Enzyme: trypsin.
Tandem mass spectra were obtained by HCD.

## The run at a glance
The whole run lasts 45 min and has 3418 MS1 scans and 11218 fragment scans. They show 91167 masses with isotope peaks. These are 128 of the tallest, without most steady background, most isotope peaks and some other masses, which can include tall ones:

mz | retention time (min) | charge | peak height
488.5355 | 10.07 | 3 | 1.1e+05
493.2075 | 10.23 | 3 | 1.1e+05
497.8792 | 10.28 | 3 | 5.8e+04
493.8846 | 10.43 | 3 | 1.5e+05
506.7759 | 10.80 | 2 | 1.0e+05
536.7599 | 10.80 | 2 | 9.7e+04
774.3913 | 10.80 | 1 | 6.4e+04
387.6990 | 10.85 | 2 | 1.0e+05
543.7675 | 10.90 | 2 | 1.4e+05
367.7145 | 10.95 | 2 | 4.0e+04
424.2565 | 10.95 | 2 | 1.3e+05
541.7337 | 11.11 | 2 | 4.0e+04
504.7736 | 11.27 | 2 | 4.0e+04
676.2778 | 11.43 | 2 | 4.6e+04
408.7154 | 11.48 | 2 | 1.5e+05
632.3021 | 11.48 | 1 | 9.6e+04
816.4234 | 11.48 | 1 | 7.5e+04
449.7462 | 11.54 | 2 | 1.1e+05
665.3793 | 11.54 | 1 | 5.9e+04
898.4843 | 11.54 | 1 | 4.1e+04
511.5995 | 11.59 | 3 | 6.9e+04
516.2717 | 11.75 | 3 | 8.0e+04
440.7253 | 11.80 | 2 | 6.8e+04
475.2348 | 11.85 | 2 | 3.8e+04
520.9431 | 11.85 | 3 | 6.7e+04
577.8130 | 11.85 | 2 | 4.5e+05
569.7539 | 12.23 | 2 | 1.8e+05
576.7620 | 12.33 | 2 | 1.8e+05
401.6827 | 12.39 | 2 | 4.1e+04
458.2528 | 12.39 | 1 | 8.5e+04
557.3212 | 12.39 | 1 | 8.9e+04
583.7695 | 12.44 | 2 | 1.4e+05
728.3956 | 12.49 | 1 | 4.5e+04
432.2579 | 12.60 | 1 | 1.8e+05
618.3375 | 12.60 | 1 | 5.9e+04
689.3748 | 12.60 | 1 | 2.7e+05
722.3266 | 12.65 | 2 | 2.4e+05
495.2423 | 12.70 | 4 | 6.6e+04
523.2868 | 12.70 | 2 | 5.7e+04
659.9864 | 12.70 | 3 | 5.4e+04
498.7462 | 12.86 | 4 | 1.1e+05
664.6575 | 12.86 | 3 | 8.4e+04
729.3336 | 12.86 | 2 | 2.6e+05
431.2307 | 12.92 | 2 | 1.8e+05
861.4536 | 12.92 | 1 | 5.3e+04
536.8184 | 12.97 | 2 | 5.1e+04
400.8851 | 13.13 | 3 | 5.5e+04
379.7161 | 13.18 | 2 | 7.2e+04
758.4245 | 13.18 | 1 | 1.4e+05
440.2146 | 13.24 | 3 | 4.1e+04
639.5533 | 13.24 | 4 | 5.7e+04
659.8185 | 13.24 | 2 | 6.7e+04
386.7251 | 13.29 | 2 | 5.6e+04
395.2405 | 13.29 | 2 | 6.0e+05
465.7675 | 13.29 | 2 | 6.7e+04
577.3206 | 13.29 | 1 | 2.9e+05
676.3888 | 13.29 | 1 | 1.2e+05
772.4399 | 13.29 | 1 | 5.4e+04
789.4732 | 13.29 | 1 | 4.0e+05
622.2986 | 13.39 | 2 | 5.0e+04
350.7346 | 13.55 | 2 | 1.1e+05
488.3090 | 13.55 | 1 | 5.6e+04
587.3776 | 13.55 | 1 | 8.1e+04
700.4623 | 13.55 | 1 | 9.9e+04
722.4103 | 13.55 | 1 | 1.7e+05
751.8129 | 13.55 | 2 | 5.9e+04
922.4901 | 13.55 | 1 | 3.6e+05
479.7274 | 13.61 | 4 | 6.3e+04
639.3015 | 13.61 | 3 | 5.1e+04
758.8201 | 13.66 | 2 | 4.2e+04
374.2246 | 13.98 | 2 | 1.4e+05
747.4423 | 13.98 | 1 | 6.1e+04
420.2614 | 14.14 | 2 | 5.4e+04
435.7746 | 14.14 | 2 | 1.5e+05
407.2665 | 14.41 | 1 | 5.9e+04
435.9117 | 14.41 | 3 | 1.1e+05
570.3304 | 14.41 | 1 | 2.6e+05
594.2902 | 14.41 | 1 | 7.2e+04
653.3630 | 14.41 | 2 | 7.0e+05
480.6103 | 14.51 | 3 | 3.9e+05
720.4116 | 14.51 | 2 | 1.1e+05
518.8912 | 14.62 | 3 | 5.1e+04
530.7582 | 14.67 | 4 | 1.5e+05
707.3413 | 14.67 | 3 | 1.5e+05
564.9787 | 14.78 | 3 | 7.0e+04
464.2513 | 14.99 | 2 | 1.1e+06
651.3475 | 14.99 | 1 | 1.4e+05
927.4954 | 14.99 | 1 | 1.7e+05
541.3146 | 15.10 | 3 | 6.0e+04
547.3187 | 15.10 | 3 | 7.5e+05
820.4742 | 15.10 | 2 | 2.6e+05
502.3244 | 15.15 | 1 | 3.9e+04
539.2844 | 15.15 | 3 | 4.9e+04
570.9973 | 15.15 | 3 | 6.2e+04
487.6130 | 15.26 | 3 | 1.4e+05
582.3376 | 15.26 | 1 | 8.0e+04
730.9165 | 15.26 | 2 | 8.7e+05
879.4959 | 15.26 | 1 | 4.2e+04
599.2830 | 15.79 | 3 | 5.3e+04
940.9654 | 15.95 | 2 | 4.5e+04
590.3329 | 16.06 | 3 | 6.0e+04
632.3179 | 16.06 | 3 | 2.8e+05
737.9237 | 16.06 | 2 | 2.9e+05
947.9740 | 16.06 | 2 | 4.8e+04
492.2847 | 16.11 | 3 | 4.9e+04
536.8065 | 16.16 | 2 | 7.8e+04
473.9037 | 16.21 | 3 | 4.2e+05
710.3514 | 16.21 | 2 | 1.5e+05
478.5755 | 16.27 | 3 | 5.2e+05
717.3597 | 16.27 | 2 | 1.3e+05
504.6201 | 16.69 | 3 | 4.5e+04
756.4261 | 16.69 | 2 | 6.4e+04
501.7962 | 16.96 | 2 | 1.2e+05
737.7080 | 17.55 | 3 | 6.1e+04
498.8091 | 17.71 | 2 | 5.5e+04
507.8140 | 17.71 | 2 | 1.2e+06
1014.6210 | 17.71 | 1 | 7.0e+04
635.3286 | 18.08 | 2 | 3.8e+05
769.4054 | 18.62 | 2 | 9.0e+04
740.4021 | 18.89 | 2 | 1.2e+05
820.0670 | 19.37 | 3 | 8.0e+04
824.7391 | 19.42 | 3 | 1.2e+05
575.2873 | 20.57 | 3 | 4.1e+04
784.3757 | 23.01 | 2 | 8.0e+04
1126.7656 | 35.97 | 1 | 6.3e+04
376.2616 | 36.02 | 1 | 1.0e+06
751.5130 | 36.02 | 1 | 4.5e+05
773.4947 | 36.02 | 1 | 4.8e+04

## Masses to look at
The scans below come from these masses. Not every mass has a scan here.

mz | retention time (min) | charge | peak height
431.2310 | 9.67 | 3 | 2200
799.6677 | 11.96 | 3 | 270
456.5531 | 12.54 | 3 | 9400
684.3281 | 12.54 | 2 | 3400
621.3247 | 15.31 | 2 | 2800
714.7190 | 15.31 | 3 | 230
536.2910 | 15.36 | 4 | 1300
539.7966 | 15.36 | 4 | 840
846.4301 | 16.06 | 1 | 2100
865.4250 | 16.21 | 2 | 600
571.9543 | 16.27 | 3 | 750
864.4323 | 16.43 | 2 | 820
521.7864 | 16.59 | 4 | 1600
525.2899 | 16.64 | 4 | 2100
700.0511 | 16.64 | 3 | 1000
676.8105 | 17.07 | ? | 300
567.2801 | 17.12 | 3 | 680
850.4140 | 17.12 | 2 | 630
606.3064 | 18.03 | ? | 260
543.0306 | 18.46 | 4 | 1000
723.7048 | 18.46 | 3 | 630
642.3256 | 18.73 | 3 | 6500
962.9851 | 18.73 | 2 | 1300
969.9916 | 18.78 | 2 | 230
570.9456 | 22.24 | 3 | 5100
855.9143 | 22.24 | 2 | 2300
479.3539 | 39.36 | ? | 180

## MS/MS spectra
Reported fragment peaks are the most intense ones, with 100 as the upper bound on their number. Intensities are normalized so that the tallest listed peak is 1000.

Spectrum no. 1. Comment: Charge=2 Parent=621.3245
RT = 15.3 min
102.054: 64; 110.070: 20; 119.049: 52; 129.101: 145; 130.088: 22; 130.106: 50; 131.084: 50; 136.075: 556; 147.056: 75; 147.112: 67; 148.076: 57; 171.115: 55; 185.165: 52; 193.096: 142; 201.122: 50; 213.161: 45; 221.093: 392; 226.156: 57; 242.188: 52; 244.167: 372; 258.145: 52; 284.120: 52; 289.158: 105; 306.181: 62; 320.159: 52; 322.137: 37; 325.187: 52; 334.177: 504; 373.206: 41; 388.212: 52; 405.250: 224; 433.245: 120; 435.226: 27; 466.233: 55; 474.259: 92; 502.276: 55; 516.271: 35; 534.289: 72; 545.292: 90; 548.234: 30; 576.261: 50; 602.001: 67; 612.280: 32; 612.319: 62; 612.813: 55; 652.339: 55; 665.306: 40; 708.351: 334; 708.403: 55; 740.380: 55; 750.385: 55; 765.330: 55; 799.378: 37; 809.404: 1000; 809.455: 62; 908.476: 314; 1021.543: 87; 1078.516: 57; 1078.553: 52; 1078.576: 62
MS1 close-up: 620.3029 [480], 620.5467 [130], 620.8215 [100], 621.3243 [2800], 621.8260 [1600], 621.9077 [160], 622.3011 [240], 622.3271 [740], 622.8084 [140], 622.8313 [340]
Peptide candidates:
1. YGLVTYATEPK [0.99]
Fragment assignments: 102.05 (E immonium), 129.10 (y1-H2O), 130.09 (y1-NH3), 136.08 (Y immonium), 147.11 (y1), 185.17 (int. LV-CO), 193.10 (a2), 201.12 (int. VT), 213.16 (int. LV), 221.09 (b2), 226.16 (y2-H2O), 244.17 (y2), 306.18 (a3), 334.18 (b3), 373.21 (y3), 405.25 (a4), 433.25 (b4), 435.23 (int. VTYA), 474.26 (y4), 502.28 (y9-H2O++), 516.27 (b5-H2O), 534.29 (b5), 545.29 (y5), 612.32 (prec-H2O++), 612.81 (prec-NH3++), 708.35 (y6), 750.39 (b7-H2O), 809.40 (y7), 908.48 (y8), 1021.54 (y9), 1078.58 (y10)

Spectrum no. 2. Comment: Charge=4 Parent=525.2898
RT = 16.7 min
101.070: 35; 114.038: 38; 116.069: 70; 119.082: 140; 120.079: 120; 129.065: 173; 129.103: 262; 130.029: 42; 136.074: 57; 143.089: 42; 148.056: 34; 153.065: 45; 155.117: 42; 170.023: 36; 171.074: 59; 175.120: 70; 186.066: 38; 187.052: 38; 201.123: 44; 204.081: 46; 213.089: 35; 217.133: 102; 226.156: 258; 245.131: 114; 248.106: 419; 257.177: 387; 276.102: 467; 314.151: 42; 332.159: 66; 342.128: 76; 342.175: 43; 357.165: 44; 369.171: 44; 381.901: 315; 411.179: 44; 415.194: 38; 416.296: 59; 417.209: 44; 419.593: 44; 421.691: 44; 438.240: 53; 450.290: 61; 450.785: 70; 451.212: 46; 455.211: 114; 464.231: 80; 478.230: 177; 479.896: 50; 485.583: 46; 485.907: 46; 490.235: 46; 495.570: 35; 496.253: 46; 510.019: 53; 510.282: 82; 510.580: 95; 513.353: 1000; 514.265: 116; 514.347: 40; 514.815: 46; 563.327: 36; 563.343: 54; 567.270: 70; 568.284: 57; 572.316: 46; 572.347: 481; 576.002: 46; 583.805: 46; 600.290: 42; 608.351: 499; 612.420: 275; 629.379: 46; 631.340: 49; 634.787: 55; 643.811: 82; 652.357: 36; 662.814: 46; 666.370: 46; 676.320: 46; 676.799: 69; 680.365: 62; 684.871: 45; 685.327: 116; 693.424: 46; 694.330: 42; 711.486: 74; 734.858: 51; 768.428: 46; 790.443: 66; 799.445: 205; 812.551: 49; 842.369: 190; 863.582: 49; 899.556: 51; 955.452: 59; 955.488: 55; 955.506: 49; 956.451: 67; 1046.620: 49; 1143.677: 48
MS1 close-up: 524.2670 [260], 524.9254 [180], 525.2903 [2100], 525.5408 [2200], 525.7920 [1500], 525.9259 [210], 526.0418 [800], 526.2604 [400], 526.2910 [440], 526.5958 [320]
Peptide candidates:
1. TC[Propionamide]PKPDELPFSTVVPLKR [0.90]
Fragment assignments: 120.08 (F immonium), 175.12 (y1), 201.12 (int. TV), 226.16 (int. PK), 248.11 (a2), 257.18 (y4++), 276.10 (b2), 314.15 (int. PFS-H2O), 332.16 (int. PFS), 342.13 (int. PDE), 357.17 (b6++), 381.90 (y10+++), 416.30 (y3), 419.59 (y11+++), 421.69 (b7++), 450.29 (y8++), 455.21 (int. PDEL), 478.23 (b8++), 513.35 (y4), 514.82 (y9-H2O++), 563.34 (y10-H2O++), 572.35 (y10++), 576.00 (y15+++), 600.29 (b10++), 608.35 (y16+++), 612.42 (y5), 631.34 (int. PFSTVV), 643.81 (b11++), 666.37 (y17+++), 680.37 (int. PKPDEL), 685.33 (b12-H2O++), 693.42 (y12++), 694.33 (b12++), 711.49 (y6), 734.86 (b13-H2O++), 790.44 (y14-H2O++), 799.45 (y14++), 812.55 (y7), 842.37 (b7), 899.56 (y8), 955.45 (b8), 956.45 (b8 13C), 1046.62 (y9), 1143.68 (y10)

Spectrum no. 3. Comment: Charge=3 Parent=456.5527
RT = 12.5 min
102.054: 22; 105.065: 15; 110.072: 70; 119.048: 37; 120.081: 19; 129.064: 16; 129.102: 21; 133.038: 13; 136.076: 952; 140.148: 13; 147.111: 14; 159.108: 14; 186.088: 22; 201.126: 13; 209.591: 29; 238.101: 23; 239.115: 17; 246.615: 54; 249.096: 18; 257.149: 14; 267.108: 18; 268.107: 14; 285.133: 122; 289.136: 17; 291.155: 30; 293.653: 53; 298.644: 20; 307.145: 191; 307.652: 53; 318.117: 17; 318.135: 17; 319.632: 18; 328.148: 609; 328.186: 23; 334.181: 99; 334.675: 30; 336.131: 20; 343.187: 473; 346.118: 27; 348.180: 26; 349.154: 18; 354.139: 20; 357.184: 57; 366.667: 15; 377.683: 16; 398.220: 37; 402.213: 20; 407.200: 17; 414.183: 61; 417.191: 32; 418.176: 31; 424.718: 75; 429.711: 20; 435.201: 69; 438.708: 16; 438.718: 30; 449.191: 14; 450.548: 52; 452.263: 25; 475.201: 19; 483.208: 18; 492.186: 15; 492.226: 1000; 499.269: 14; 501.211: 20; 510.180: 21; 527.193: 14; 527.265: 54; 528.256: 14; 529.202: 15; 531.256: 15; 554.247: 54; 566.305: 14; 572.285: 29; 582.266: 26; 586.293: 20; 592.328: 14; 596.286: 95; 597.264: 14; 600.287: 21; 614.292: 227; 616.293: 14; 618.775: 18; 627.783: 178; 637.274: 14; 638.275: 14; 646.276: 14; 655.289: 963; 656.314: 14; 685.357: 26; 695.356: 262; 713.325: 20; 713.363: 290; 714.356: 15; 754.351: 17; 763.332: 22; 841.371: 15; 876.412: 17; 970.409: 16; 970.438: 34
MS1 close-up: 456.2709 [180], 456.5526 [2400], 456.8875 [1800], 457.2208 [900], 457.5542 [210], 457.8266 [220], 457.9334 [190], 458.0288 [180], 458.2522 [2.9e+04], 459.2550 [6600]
Peptide candidates:
1. IFHESVYGQC[Carbamidomethyl]K [0.99]
Fragment assignments: 102.05 (E immonium), 110.07 (H immonium), 120.08 (F immonium), 129.10 (y1-H2O), 136.08 (Y immonium), 147.11 (y1), 186.09 (int. GQ), 209.59 (y3-NH3++), 238.10 (y4-NH3++), 239.12 (int. HE-CO), 246.62 (y4++), 267.11 (int. HE), 285.13 (int. FH), 289.14 (y2-H2O), 298.64 (b5-H2O++), 307.15 (y2), 307.65 (b5++), 319.63 (y5-NH3++), 328.15 (y5++), 336.13 (int. HES-H2O), 346.12 (int. GQC[Carbamidomethyl]), 348.18 (b6-H2O++), 349.15 (int. YGQ), 354.14 (int. HES), 357.18 (b6++), 377.68 (y6++), 398.22 (b3), 417.19 (y3-H2O), 418.18 (y3-NH3), 429.71 (b7-H2O++), 435.20 (y3), 438.72 (b7++), 450.55 (prec-H2O+++), 475.20 (y4-NH3), 492.23 (y4), 499.27 (a4), 501.21 (int. FHES), 527.27 (b4), 531.26 (b9++), 554.25 (y9++), 596.29 (b5-H2O), 614.29 (b5), 618.78 (y10-H2O++), 627.78 (y10++), 655.29 (y5), 695.36 (b6-H2O), 713.36 (b6), 754.35 (y6), 876.41 (b7), 970.44 (y8)

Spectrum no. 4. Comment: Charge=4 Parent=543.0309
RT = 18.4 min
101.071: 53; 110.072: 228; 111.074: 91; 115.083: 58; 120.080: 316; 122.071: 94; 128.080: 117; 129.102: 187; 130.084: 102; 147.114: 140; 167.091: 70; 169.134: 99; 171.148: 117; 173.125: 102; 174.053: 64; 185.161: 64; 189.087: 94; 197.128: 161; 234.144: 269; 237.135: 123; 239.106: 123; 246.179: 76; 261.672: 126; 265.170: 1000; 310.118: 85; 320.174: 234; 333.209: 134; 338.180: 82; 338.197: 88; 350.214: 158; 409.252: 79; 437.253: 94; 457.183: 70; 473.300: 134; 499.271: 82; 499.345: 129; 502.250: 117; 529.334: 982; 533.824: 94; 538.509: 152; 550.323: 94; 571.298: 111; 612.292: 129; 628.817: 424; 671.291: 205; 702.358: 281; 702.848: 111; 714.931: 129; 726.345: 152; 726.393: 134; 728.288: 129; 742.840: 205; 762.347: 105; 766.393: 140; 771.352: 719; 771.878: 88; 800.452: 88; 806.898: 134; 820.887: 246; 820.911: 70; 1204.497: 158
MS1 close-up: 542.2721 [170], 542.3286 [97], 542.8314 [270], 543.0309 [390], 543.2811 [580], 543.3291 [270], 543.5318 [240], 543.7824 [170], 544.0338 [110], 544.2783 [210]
Peptide candidates:
1. SLHVLDTFDGHFDGVPVVSK [0.99]
Fragment assignments: 110.07 (H immonium), 120.08 (F immonium), 129.10 (y1-H2O), 147.11 (y1), 169.13 (int. VP-CO), 173.13 (a2), 197.13 (int. VP), 234.14 (y2), 237.14 (int. HV), 265.17 (y5++), 320.17 (b3-H2O), 333.21 (y3), 338.18 (b3), 409.25 (a4), 437.25 (b4), 457.18 (int. FDGH), 502.25 (y14+++), 529.33 (y5), 571.30 (y11++), 628.82 (y12++), 702.36 (y13++), 742.84 (b13++), 762.35 (b14-H2O++), 771.35 (b14++), 800.45 (y8), 820.89 (b15++)

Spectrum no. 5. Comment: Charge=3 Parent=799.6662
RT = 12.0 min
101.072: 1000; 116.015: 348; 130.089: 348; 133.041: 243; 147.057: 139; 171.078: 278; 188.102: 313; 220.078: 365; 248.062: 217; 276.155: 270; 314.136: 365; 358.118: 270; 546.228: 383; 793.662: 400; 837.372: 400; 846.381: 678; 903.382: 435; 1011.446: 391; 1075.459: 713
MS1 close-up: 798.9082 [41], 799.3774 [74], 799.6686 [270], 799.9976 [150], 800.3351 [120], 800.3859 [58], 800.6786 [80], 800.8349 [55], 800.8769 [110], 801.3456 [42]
Peptide candidates:
1. C[Carbamidomethyl]SQSENPSEC[Carbamidomethyl]QD[Methyl]KGEEELEK [0.05]
2. C[Carbamidomethyl]SQSENPSEC[Carbamidomethyl]QDKGE[Methyl]EELEK [0.05]
3. C[Carbamidomethyl]SQSENPSEC[Carbamidomethyl]QDKGEE[Methyl]ELEK [0.05]
4. C[Carbamidomethyl]SQSENPSEC[Carbamidomethyl]QDKGEEE[Methyl]LEK [0.05]
Fragment assignments (best match): 101.07 (Q immonium), 130.09 (y1-NH3), 133.04 (a1), 220.08 (a2), 276.16 (y2), 314.14 (int. PSE), 358.12 (b3-H2O), 793.66 (prec-H2O+++), 837.37 (y14-H2O++), 846.38 (y14++), 903.38 (y15++), 1011.45 (y17++), 1075.46 (y18++)

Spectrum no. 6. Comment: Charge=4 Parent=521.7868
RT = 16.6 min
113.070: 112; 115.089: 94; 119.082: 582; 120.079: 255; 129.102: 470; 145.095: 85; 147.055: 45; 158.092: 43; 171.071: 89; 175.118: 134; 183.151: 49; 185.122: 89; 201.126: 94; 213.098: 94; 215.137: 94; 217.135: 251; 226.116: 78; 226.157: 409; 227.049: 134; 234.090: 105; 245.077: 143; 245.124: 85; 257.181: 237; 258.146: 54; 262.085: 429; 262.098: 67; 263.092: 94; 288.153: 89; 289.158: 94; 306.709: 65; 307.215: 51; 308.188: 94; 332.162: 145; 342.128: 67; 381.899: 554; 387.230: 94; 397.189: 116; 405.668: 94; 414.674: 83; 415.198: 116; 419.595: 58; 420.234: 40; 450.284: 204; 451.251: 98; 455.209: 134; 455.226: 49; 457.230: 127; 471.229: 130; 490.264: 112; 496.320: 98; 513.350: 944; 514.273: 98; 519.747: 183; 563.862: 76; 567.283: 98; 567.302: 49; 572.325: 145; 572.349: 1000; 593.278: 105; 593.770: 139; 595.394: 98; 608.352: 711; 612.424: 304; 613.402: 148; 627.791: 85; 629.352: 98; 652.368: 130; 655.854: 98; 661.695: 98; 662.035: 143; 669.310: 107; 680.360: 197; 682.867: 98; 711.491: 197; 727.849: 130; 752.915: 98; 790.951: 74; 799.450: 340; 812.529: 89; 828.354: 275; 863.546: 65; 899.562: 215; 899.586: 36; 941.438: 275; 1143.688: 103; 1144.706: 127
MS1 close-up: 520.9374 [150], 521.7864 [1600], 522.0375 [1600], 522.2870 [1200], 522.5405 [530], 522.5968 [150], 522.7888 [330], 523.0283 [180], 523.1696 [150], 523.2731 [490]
Against scan 2, this peptide measures about 14.01 Da lighter. Shared peaks include scan 2's y8, y8++, y10, y10++, y10+++, y11+++, y14++ and y16+++. Moved by the same mass, divided by the ion's charge: scan 2's b2 to 262.09, b7 to 828.35, b7++ to 414.67, b8 to 941.44, b8++ to 471.23.
Peptide candidates:
1. TC[Carbamidomethyl]PKPDELPFSTVVPLKR [0.99]
Fragment assignments: 120.08 (F immonium), 158.09 (y1-NH3), 175.12 (y1), 234.09 (a2), 245.08 (int. DE), 257.18 (y4++), 262.09 (b2), 288.15 (int. STV), 306.71 (y5++), 332.16 (int. PFS), 342.13 (int. PDE), 381.90 (y10+++), 414.67 (b7++), 419.60 (y11+++), 450.28 (y8++), 471.23 (b8++), 496.32 (y4-NH3), 513.35 (y4), 519.75 (b9++), 572.35 (y10++), 593.28 (b10++), 595.39 (y5-NH3), 608.35 (y16+++), 612.42 (y5), 627.79 (b11-H2O++), 661.70 (y17+++), 662.04 (y17+++ 13C), 680.36 (int. PKPDEL), 711.49 (y6), 727.85 (b13-H2O++), 799.45 (y14++), 812.53 (y7), 828.35 (b7), 899.56 (y8), 941.44 (b8), 1143.69 (y10)

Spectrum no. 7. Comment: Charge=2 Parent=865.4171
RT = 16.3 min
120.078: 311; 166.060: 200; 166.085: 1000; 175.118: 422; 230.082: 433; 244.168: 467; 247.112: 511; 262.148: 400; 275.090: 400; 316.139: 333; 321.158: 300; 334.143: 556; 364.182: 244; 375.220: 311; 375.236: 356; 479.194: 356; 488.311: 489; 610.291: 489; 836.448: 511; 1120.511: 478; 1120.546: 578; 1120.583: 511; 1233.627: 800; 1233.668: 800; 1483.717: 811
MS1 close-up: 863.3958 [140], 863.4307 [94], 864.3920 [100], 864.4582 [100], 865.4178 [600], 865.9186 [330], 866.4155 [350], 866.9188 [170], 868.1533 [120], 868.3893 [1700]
Peptide candidates: no reliable match

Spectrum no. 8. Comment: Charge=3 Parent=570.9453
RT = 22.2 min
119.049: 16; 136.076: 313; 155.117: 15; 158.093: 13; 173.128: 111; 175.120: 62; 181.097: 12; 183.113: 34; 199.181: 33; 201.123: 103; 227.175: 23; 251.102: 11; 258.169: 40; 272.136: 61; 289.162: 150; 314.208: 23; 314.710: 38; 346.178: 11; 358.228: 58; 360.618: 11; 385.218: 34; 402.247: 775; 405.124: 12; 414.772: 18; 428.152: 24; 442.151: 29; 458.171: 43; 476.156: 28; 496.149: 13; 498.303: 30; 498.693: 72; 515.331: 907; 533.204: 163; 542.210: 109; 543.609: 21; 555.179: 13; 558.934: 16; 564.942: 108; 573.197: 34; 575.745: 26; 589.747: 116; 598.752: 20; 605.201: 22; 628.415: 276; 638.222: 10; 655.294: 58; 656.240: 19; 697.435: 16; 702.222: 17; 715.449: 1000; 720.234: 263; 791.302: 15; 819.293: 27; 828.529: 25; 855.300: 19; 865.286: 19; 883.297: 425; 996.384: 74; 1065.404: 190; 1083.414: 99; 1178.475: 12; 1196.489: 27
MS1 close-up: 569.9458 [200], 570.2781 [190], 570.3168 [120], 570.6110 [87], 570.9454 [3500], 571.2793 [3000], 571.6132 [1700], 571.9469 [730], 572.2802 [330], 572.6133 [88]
Peptide candidates:
1. M[Oxidation]PC[Carbamidomethyl]AEDYLSLILNR [0.98]
Fragment assignments: 136.08 (Y immonium), 158.09 (y1-NH3), 173.13 (int. LS-CO), 175.12 (y1), 181.10 (b2-CH4SO), 183.11 (int. LS-H2O), 199.18 (int. LI-CO), 201.12 (int. LS), 227.18 (int. LI), 258.17 (y4++), 272.14 (y2-NH3), 289.16 (y2), 314.21 (int. LSL), 314.71 (y5++), 358.23 (y6++), 385.22 (y3-NH3), 402.25 (y3), 405.12 (b3), 414.77 (y7++), 458.17 (int. PC[Carbamidomethyl]AE), 476.16 (b4), 498.30 (y4-NH3), 515.33 (y4), 564.94 (prec-H2O+++), 573.20 (int. PC[Carbamidomethyl]AED), 605.20 (b5), 628.42 (y5), 656.24 (b6-CH4SO), 697.44 (y6-H2O), 702.22 (b6-H2O), 715.45 (y6), 720.23 (b6), 828.53 (y7), 855.30 (a7), 865.29 (b7-H2O), 883.30 (b7), 996.38 (b8), 1065.40 (b9-H2O), 1083.41 (b9), 1178.48 (b10-H2O), 1196.49 (b10)

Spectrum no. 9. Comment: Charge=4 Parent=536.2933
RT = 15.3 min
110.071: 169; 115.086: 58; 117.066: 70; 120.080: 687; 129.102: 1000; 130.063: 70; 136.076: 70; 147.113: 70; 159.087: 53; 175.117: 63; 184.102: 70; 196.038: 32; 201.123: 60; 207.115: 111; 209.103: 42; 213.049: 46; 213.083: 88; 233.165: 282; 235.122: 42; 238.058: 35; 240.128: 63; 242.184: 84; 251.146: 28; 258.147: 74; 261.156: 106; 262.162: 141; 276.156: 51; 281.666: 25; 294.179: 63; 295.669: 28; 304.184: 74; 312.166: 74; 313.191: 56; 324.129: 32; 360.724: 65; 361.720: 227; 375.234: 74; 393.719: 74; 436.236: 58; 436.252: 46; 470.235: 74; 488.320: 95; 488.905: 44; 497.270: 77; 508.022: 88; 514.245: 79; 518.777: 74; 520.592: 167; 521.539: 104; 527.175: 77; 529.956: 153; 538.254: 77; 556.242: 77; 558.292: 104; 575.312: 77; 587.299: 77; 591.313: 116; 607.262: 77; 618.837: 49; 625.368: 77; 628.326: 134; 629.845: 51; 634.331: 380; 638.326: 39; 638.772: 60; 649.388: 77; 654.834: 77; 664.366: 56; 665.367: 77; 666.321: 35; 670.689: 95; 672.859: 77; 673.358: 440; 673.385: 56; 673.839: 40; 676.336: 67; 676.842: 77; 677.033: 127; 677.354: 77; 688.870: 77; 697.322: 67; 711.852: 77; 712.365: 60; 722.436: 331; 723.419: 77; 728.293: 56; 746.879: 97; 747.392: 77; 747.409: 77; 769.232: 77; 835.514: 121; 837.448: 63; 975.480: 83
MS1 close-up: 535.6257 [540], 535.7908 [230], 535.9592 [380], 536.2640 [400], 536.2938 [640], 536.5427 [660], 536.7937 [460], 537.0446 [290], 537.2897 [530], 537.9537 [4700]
Peptide candidates:
1. LKEVLHADSGPC[Carbamidomethyl]LPHLLSR [0.99]
Fragment assignments: 110.07 (H immonium), 175.12 (y1), 242.18 (b2), 304.18 (y5-H2O++), 313.19 (y5++), 324.13 (int. HAD), 360.72 (b6++), 361.72 (y6++), 375.23 (y3), 488.32 (y4), 497.27 (b9++), 508.02 (y18++++), 520.59 (y14+++), 558.29 (y15+++), 575.31 (y10++), 591.31 (y16+++), 618.84 (y11++), 625.37 (y5), 634.33 (y17+++), 676.34 (y12++), 676.84 (y12++ 13C), 677.03 (y18+++), 711.85 (y13++), 722.44 (y6), 835.51 (y7)

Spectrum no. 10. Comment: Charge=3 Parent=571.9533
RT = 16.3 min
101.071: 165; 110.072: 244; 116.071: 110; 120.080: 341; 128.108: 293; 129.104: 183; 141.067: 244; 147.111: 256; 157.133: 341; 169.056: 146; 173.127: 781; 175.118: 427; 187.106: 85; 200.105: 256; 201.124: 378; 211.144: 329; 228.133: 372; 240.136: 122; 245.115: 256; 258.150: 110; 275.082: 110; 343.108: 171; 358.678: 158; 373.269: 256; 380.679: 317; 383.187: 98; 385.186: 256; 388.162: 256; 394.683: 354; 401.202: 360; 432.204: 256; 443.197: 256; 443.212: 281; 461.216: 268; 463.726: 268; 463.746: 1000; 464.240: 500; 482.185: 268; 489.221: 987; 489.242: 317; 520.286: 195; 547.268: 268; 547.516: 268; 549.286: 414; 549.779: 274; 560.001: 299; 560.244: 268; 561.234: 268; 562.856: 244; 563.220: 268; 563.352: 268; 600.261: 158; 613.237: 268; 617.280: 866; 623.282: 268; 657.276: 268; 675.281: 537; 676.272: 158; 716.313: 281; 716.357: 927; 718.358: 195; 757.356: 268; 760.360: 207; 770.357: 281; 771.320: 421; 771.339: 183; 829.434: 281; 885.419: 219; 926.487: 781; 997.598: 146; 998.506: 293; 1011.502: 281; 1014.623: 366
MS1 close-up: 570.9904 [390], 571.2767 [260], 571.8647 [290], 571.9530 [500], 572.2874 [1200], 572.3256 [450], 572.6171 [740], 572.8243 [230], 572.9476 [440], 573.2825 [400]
Peptide candidates:
1. TVEAC[Carbamidomethyl]NLPIVQGPC[Carbamidomethyl]R [0.99]
Fragment assignments: 101.07 (Q immonium), 173.13 (a2), 175.12 (y1), 201.12 (b2), 211.14 (int. LP), 228.13 (int. NL), 245.12 (y4++), 275.08 (int. C[Carbamidomethyl]N), 358.68 (y6++), 383.19 (b4-H2O), 388.16 (int. C[Carbamidomethyl]NL), 401.20 (b4), 432.20 (y3), 463.75 (y8++), 489.22 (y4), 520.29 (y9++), 561.23 (b5), 600.26 (y5-NH3), 617.28 (y5), 657.28 (b6-H2O), 675.28 (b6), 716.36 (y6), 757.36 (y13++), 770.36 (b7-H2O), 771.34 (b7-NH3), 829.43 (y7), 885.42 (b8), 926.49 (y8), 998.51 (b9)

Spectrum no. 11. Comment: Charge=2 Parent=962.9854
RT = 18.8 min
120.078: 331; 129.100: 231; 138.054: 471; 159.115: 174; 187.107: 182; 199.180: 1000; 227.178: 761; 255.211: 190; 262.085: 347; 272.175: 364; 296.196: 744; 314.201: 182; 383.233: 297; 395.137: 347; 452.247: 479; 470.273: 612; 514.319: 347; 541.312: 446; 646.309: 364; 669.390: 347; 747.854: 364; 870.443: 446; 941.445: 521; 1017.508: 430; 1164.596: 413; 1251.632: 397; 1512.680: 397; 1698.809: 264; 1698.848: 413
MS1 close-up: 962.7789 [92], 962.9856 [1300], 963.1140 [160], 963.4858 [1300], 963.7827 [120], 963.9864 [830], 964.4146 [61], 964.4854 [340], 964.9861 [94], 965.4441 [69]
Peptide candidates:
1. IISVTC[Carbamidomethyl]SFFNSQAPTPR [0.99]
Fragment assignments: 120.08 (F immonium), 187.11 (int. SV), 199.18 (a2), 227.18 (b2), 262.09 (int. TC[Carbamidomethyl]), 272.18 (y2), 296.20 (b3-H2O), 314.20 (b3), 395.14 (int. C[Carbamidomethyl]SF), 470.27 (y4), 514.32 (b5), 541.31 (y5), 747.85 (y13-H2O++), 870.44 (y8), 1017.51 (y9), 1164.60 (y10), 1251.63 (y11), 1512.68 (y13), 1698.81 (y15)

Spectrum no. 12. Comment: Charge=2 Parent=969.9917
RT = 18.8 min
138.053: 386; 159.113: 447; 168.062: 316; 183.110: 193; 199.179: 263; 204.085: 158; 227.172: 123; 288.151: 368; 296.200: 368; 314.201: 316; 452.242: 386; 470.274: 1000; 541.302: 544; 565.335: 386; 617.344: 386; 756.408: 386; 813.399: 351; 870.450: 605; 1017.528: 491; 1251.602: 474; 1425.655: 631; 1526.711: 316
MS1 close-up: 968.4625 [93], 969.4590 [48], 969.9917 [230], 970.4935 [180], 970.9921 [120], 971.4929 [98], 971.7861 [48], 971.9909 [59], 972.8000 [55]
Relative to scan 11, the neutral mass is about 14.01 Da heavier. Shared peaks include scan 11's b2, y4, y5, y8 and y9. Moved by the same mass: that scan's y13 to 1526.71.
Peptide candidates:
1. IISVTC[Propionamide]SFFNSQAPTPR [0.75]
Fragment assignments: 199.18 (a2), 227.17 (b2), 296.20 (b3-H2O), 470.27 (y4), 541.30 (y5), 756.41 (y7), 813.40 (y14++), 870.45 (y8), 1017.53 (y9), 1251.60 (y11), 1425.66 (y12), 1526.71 (y13)

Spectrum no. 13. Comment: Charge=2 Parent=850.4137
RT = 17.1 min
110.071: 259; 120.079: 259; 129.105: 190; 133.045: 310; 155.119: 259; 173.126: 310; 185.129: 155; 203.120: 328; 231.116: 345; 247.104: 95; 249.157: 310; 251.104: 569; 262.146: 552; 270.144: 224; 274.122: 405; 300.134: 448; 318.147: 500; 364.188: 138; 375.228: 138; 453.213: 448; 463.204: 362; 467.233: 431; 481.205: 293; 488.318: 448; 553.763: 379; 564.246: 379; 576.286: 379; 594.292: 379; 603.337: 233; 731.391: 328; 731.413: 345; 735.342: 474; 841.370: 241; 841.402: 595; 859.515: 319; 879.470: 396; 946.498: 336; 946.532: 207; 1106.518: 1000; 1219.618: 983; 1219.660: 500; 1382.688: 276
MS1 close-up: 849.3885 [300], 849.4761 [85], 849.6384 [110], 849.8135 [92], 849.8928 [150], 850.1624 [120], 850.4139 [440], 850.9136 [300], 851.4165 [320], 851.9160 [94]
Peptide candidates:
1. VMSYIC[Carbamidomethyl]SQQDILSR [0.99]
Fragment assignments: 203.12 (a2), 231.12 (b2), 274.12 (int. IC[Carbamidomethyl]), 300.13 (b3-H2O), 318.15 (b3), 364.19 (int. SYI), 375.23 (y3), 453.21 (a4), 463.20 (b4-H2O), 481.21 (b4), 488.32 (y4), 553.76 (y9++), 576.29 (b5-H2O), 594.29 (b5), 603.34 (y5), 731.41 (y6), 735.34 (y12++), 841.37 (b7), 841.40 (prec-H2O++), 946.50 (y8), 1106.52 (y9), 1219.62 (y10), 1382.69 (y11)

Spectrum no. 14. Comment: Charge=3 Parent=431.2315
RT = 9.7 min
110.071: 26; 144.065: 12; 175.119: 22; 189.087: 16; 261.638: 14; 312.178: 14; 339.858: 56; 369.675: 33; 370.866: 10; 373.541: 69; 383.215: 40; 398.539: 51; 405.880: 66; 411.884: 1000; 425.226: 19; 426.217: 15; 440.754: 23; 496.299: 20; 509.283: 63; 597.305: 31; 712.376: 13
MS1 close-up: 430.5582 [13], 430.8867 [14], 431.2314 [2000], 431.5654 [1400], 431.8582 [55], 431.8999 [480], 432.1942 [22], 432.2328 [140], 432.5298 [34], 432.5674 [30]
Peptide candidates:
1. WGR[Methyl]AQQPAAHR [0.35]
2. GGPRRGNSTHPR [0.15]
Fragment assignments (best match): 110.07 (H immonium), 175.12 (y1), 312.18 (y2), 383.22 (y3), 425.23 (prec-H2O+++)

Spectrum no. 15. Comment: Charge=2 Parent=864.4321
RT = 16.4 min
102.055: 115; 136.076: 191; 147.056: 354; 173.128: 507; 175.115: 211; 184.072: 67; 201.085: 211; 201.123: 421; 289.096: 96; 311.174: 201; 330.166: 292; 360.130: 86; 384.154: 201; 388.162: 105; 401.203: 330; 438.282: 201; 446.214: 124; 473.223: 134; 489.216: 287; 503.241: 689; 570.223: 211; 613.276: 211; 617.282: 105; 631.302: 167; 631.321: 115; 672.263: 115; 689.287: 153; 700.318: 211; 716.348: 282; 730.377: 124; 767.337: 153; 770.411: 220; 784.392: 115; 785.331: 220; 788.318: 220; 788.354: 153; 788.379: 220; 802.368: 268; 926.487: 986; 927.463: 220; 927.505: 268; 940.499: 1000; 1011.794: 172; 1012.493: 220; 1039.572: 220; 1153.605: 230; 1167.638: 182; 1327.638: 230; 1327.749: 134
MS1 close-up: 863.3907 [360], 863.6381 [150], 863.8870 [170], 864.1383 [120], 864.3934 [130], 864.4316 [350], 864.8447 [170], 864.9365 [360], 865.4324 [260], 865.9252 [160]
Compared with scan 10, this peptide measures about 14.01 Da heavier. The peaks in common include that scan's b2, b4, y4, y5, y6 and y8. Shifted by that mass: scan 10's b6 to 689.29.
Peptide candidates:
1. TVEAC[Propionamide]NLPIVQGPC[Carbamidomethyl]R [0.75]
Fragment assignments: 102.06 (E immonium), 173.13 (a2), 201.12 (b2), 330.17 (b3), 360.13 (int. AC[Propionamide]N), 401.20 (b4), 489.22 (y4), 617.28 (y5), 672.26 (b6-NH3), 689.29 (b6), 716.35 (y6), 802.37 (b7), 926.49 (y8), 1039.57 (y9), 1153.61 (y10)

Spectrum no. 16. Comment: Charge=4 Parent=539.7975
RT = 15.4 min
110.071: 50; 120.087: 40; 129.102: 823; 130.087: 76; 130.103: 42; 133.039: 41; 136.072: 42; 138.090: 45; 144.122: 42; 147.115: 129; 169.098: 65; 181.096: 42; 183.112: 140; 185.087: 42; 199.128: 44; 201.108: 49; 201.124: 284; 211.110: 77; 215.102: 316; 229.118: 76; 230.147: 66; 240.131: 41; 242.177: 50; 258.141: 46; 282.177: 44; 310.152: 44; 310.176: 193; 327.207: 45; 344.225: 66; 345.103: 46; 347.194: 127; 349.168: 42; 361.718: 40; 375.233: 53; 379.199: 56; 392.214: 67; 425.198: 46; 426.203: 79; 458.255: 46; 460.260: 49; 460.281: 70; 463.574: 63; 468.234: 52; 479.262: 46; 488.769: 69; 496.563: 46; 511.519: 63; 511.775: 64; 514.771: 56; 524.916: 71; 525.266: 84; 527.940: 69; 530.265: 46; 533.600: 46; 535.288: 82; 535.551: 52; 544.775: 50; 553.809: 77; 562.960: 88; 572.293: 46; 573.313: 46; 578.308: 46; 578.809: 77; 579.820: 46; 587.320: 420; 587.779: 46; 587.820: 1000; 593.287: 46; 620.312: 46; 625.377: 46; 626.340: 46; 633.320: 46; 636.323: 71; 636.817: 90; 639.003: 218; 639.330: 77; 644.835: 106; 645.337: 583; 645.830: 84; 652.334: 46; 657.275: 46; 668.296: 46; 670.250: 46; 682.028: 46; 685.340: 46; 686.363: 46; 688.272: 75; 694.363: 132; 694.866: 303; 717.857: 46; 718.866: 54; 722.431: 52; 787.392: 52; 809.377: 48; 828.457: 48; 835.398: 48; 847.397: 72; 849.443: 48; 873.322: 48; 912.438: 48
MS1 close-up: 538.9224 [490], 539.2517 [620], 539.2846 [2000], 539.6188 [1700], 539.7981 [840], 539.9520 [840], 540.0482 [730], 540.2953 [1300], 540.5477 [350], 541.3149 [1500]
Peptide candidates:
1. LKEVLHADSGPC[Propionamide]LPHLLSR [0.35]
Fragment assignments: 110.07 (H immonium), 361.72 (y6++), 375.23 (y3), 525.27 (y14+++), 535.29 (prec-H2O++++), 553.81 (y9++), 562.96 (y15+++), 573.31 (y10-H2O++), 625.38 (y5), 639.00 (y17+++), 652.33 (b12-H2O++), 718.87 (y13++), 722.43 (y6), 787.39 (y14++)

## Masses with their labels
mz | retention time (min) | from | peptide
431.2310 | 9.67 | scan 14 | WGR[Methyl]AQQPAAHR (only a guess)
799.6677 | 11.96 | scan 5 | C[Carbamidomethyl]SQSENPSEC[Carbamidomethyl]QD[Methyl]KGEEELEK (only a guess)
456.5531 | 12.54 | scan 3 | IFHESVYGQC[Carbamidomethyl]K
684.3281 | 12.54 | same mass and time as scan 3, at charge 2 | IFHESVYGQC[Carbamidomethyl]K
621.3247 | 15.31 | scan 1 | YGLVTYATEPK
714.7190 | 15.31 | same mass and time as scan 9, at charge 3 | LKEVLHADSGPC[Carbamidomethyl]LPHLLSR
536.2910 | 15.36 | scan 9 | LKEVLHADSGPC[Carbamidomethyl]LPHLLSR
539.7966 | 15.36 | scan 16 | LKEVLHADSGPC[Propionamide]LPHLLSR (only a guess)
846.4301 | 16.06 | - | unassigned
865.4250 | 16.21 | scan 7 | unassigned
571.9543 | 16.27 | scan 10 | TVEAC[Carbamidomethyl]NLPIVQGPC[Carbamidomethyl]R
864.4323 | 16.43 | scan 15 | TVEAC[Propionamide]NLPIVQGPC[Carbamidomethyl]R (uncertain)
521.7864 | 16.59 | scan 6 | TC[Carbamidomethyl]PKPDELPFSTVVPLKR
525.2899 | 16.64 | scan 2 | TC[Propionamide]PKPDELPFSTVVPLKR
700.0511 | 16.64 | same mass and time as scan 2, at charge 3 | TC[Propionamide]PKPDELPFSTVVPLKR
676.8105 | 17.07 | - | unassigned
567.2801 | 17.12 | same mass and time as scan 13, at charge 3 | VMSYIC[Carbamidomethyl]SQQDILSR
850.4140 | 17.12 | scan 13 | VMSYIC[Carbamidomethyl]SQQDILSR
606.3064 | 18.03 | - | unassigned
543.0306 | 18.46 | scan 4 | SLHVLDTFDGHFDGVPVVSK
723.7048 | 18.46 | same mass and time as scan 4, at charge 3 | SLHVLDTFDGHFDGVPVVSK
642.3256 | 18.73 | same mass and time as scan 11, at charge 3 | IISVTC[Carbamidomethyl]SFFNSQAPTPR
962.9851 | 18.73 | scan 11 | IISVTC[Carbamidomethyl]SFFNSQAPTPR
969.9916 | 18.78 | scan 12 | IISVTC[Propionamide]SFFNSQAPTPR (uncertain)
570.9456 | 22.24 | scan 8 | M[Oxidation]PC[Carbamidomethyl]AEDYLSLILNR
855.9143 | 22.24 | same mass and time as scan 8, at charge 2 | M[Oxidation]PC[Carbamidomethyl]AEDYLSLILNR
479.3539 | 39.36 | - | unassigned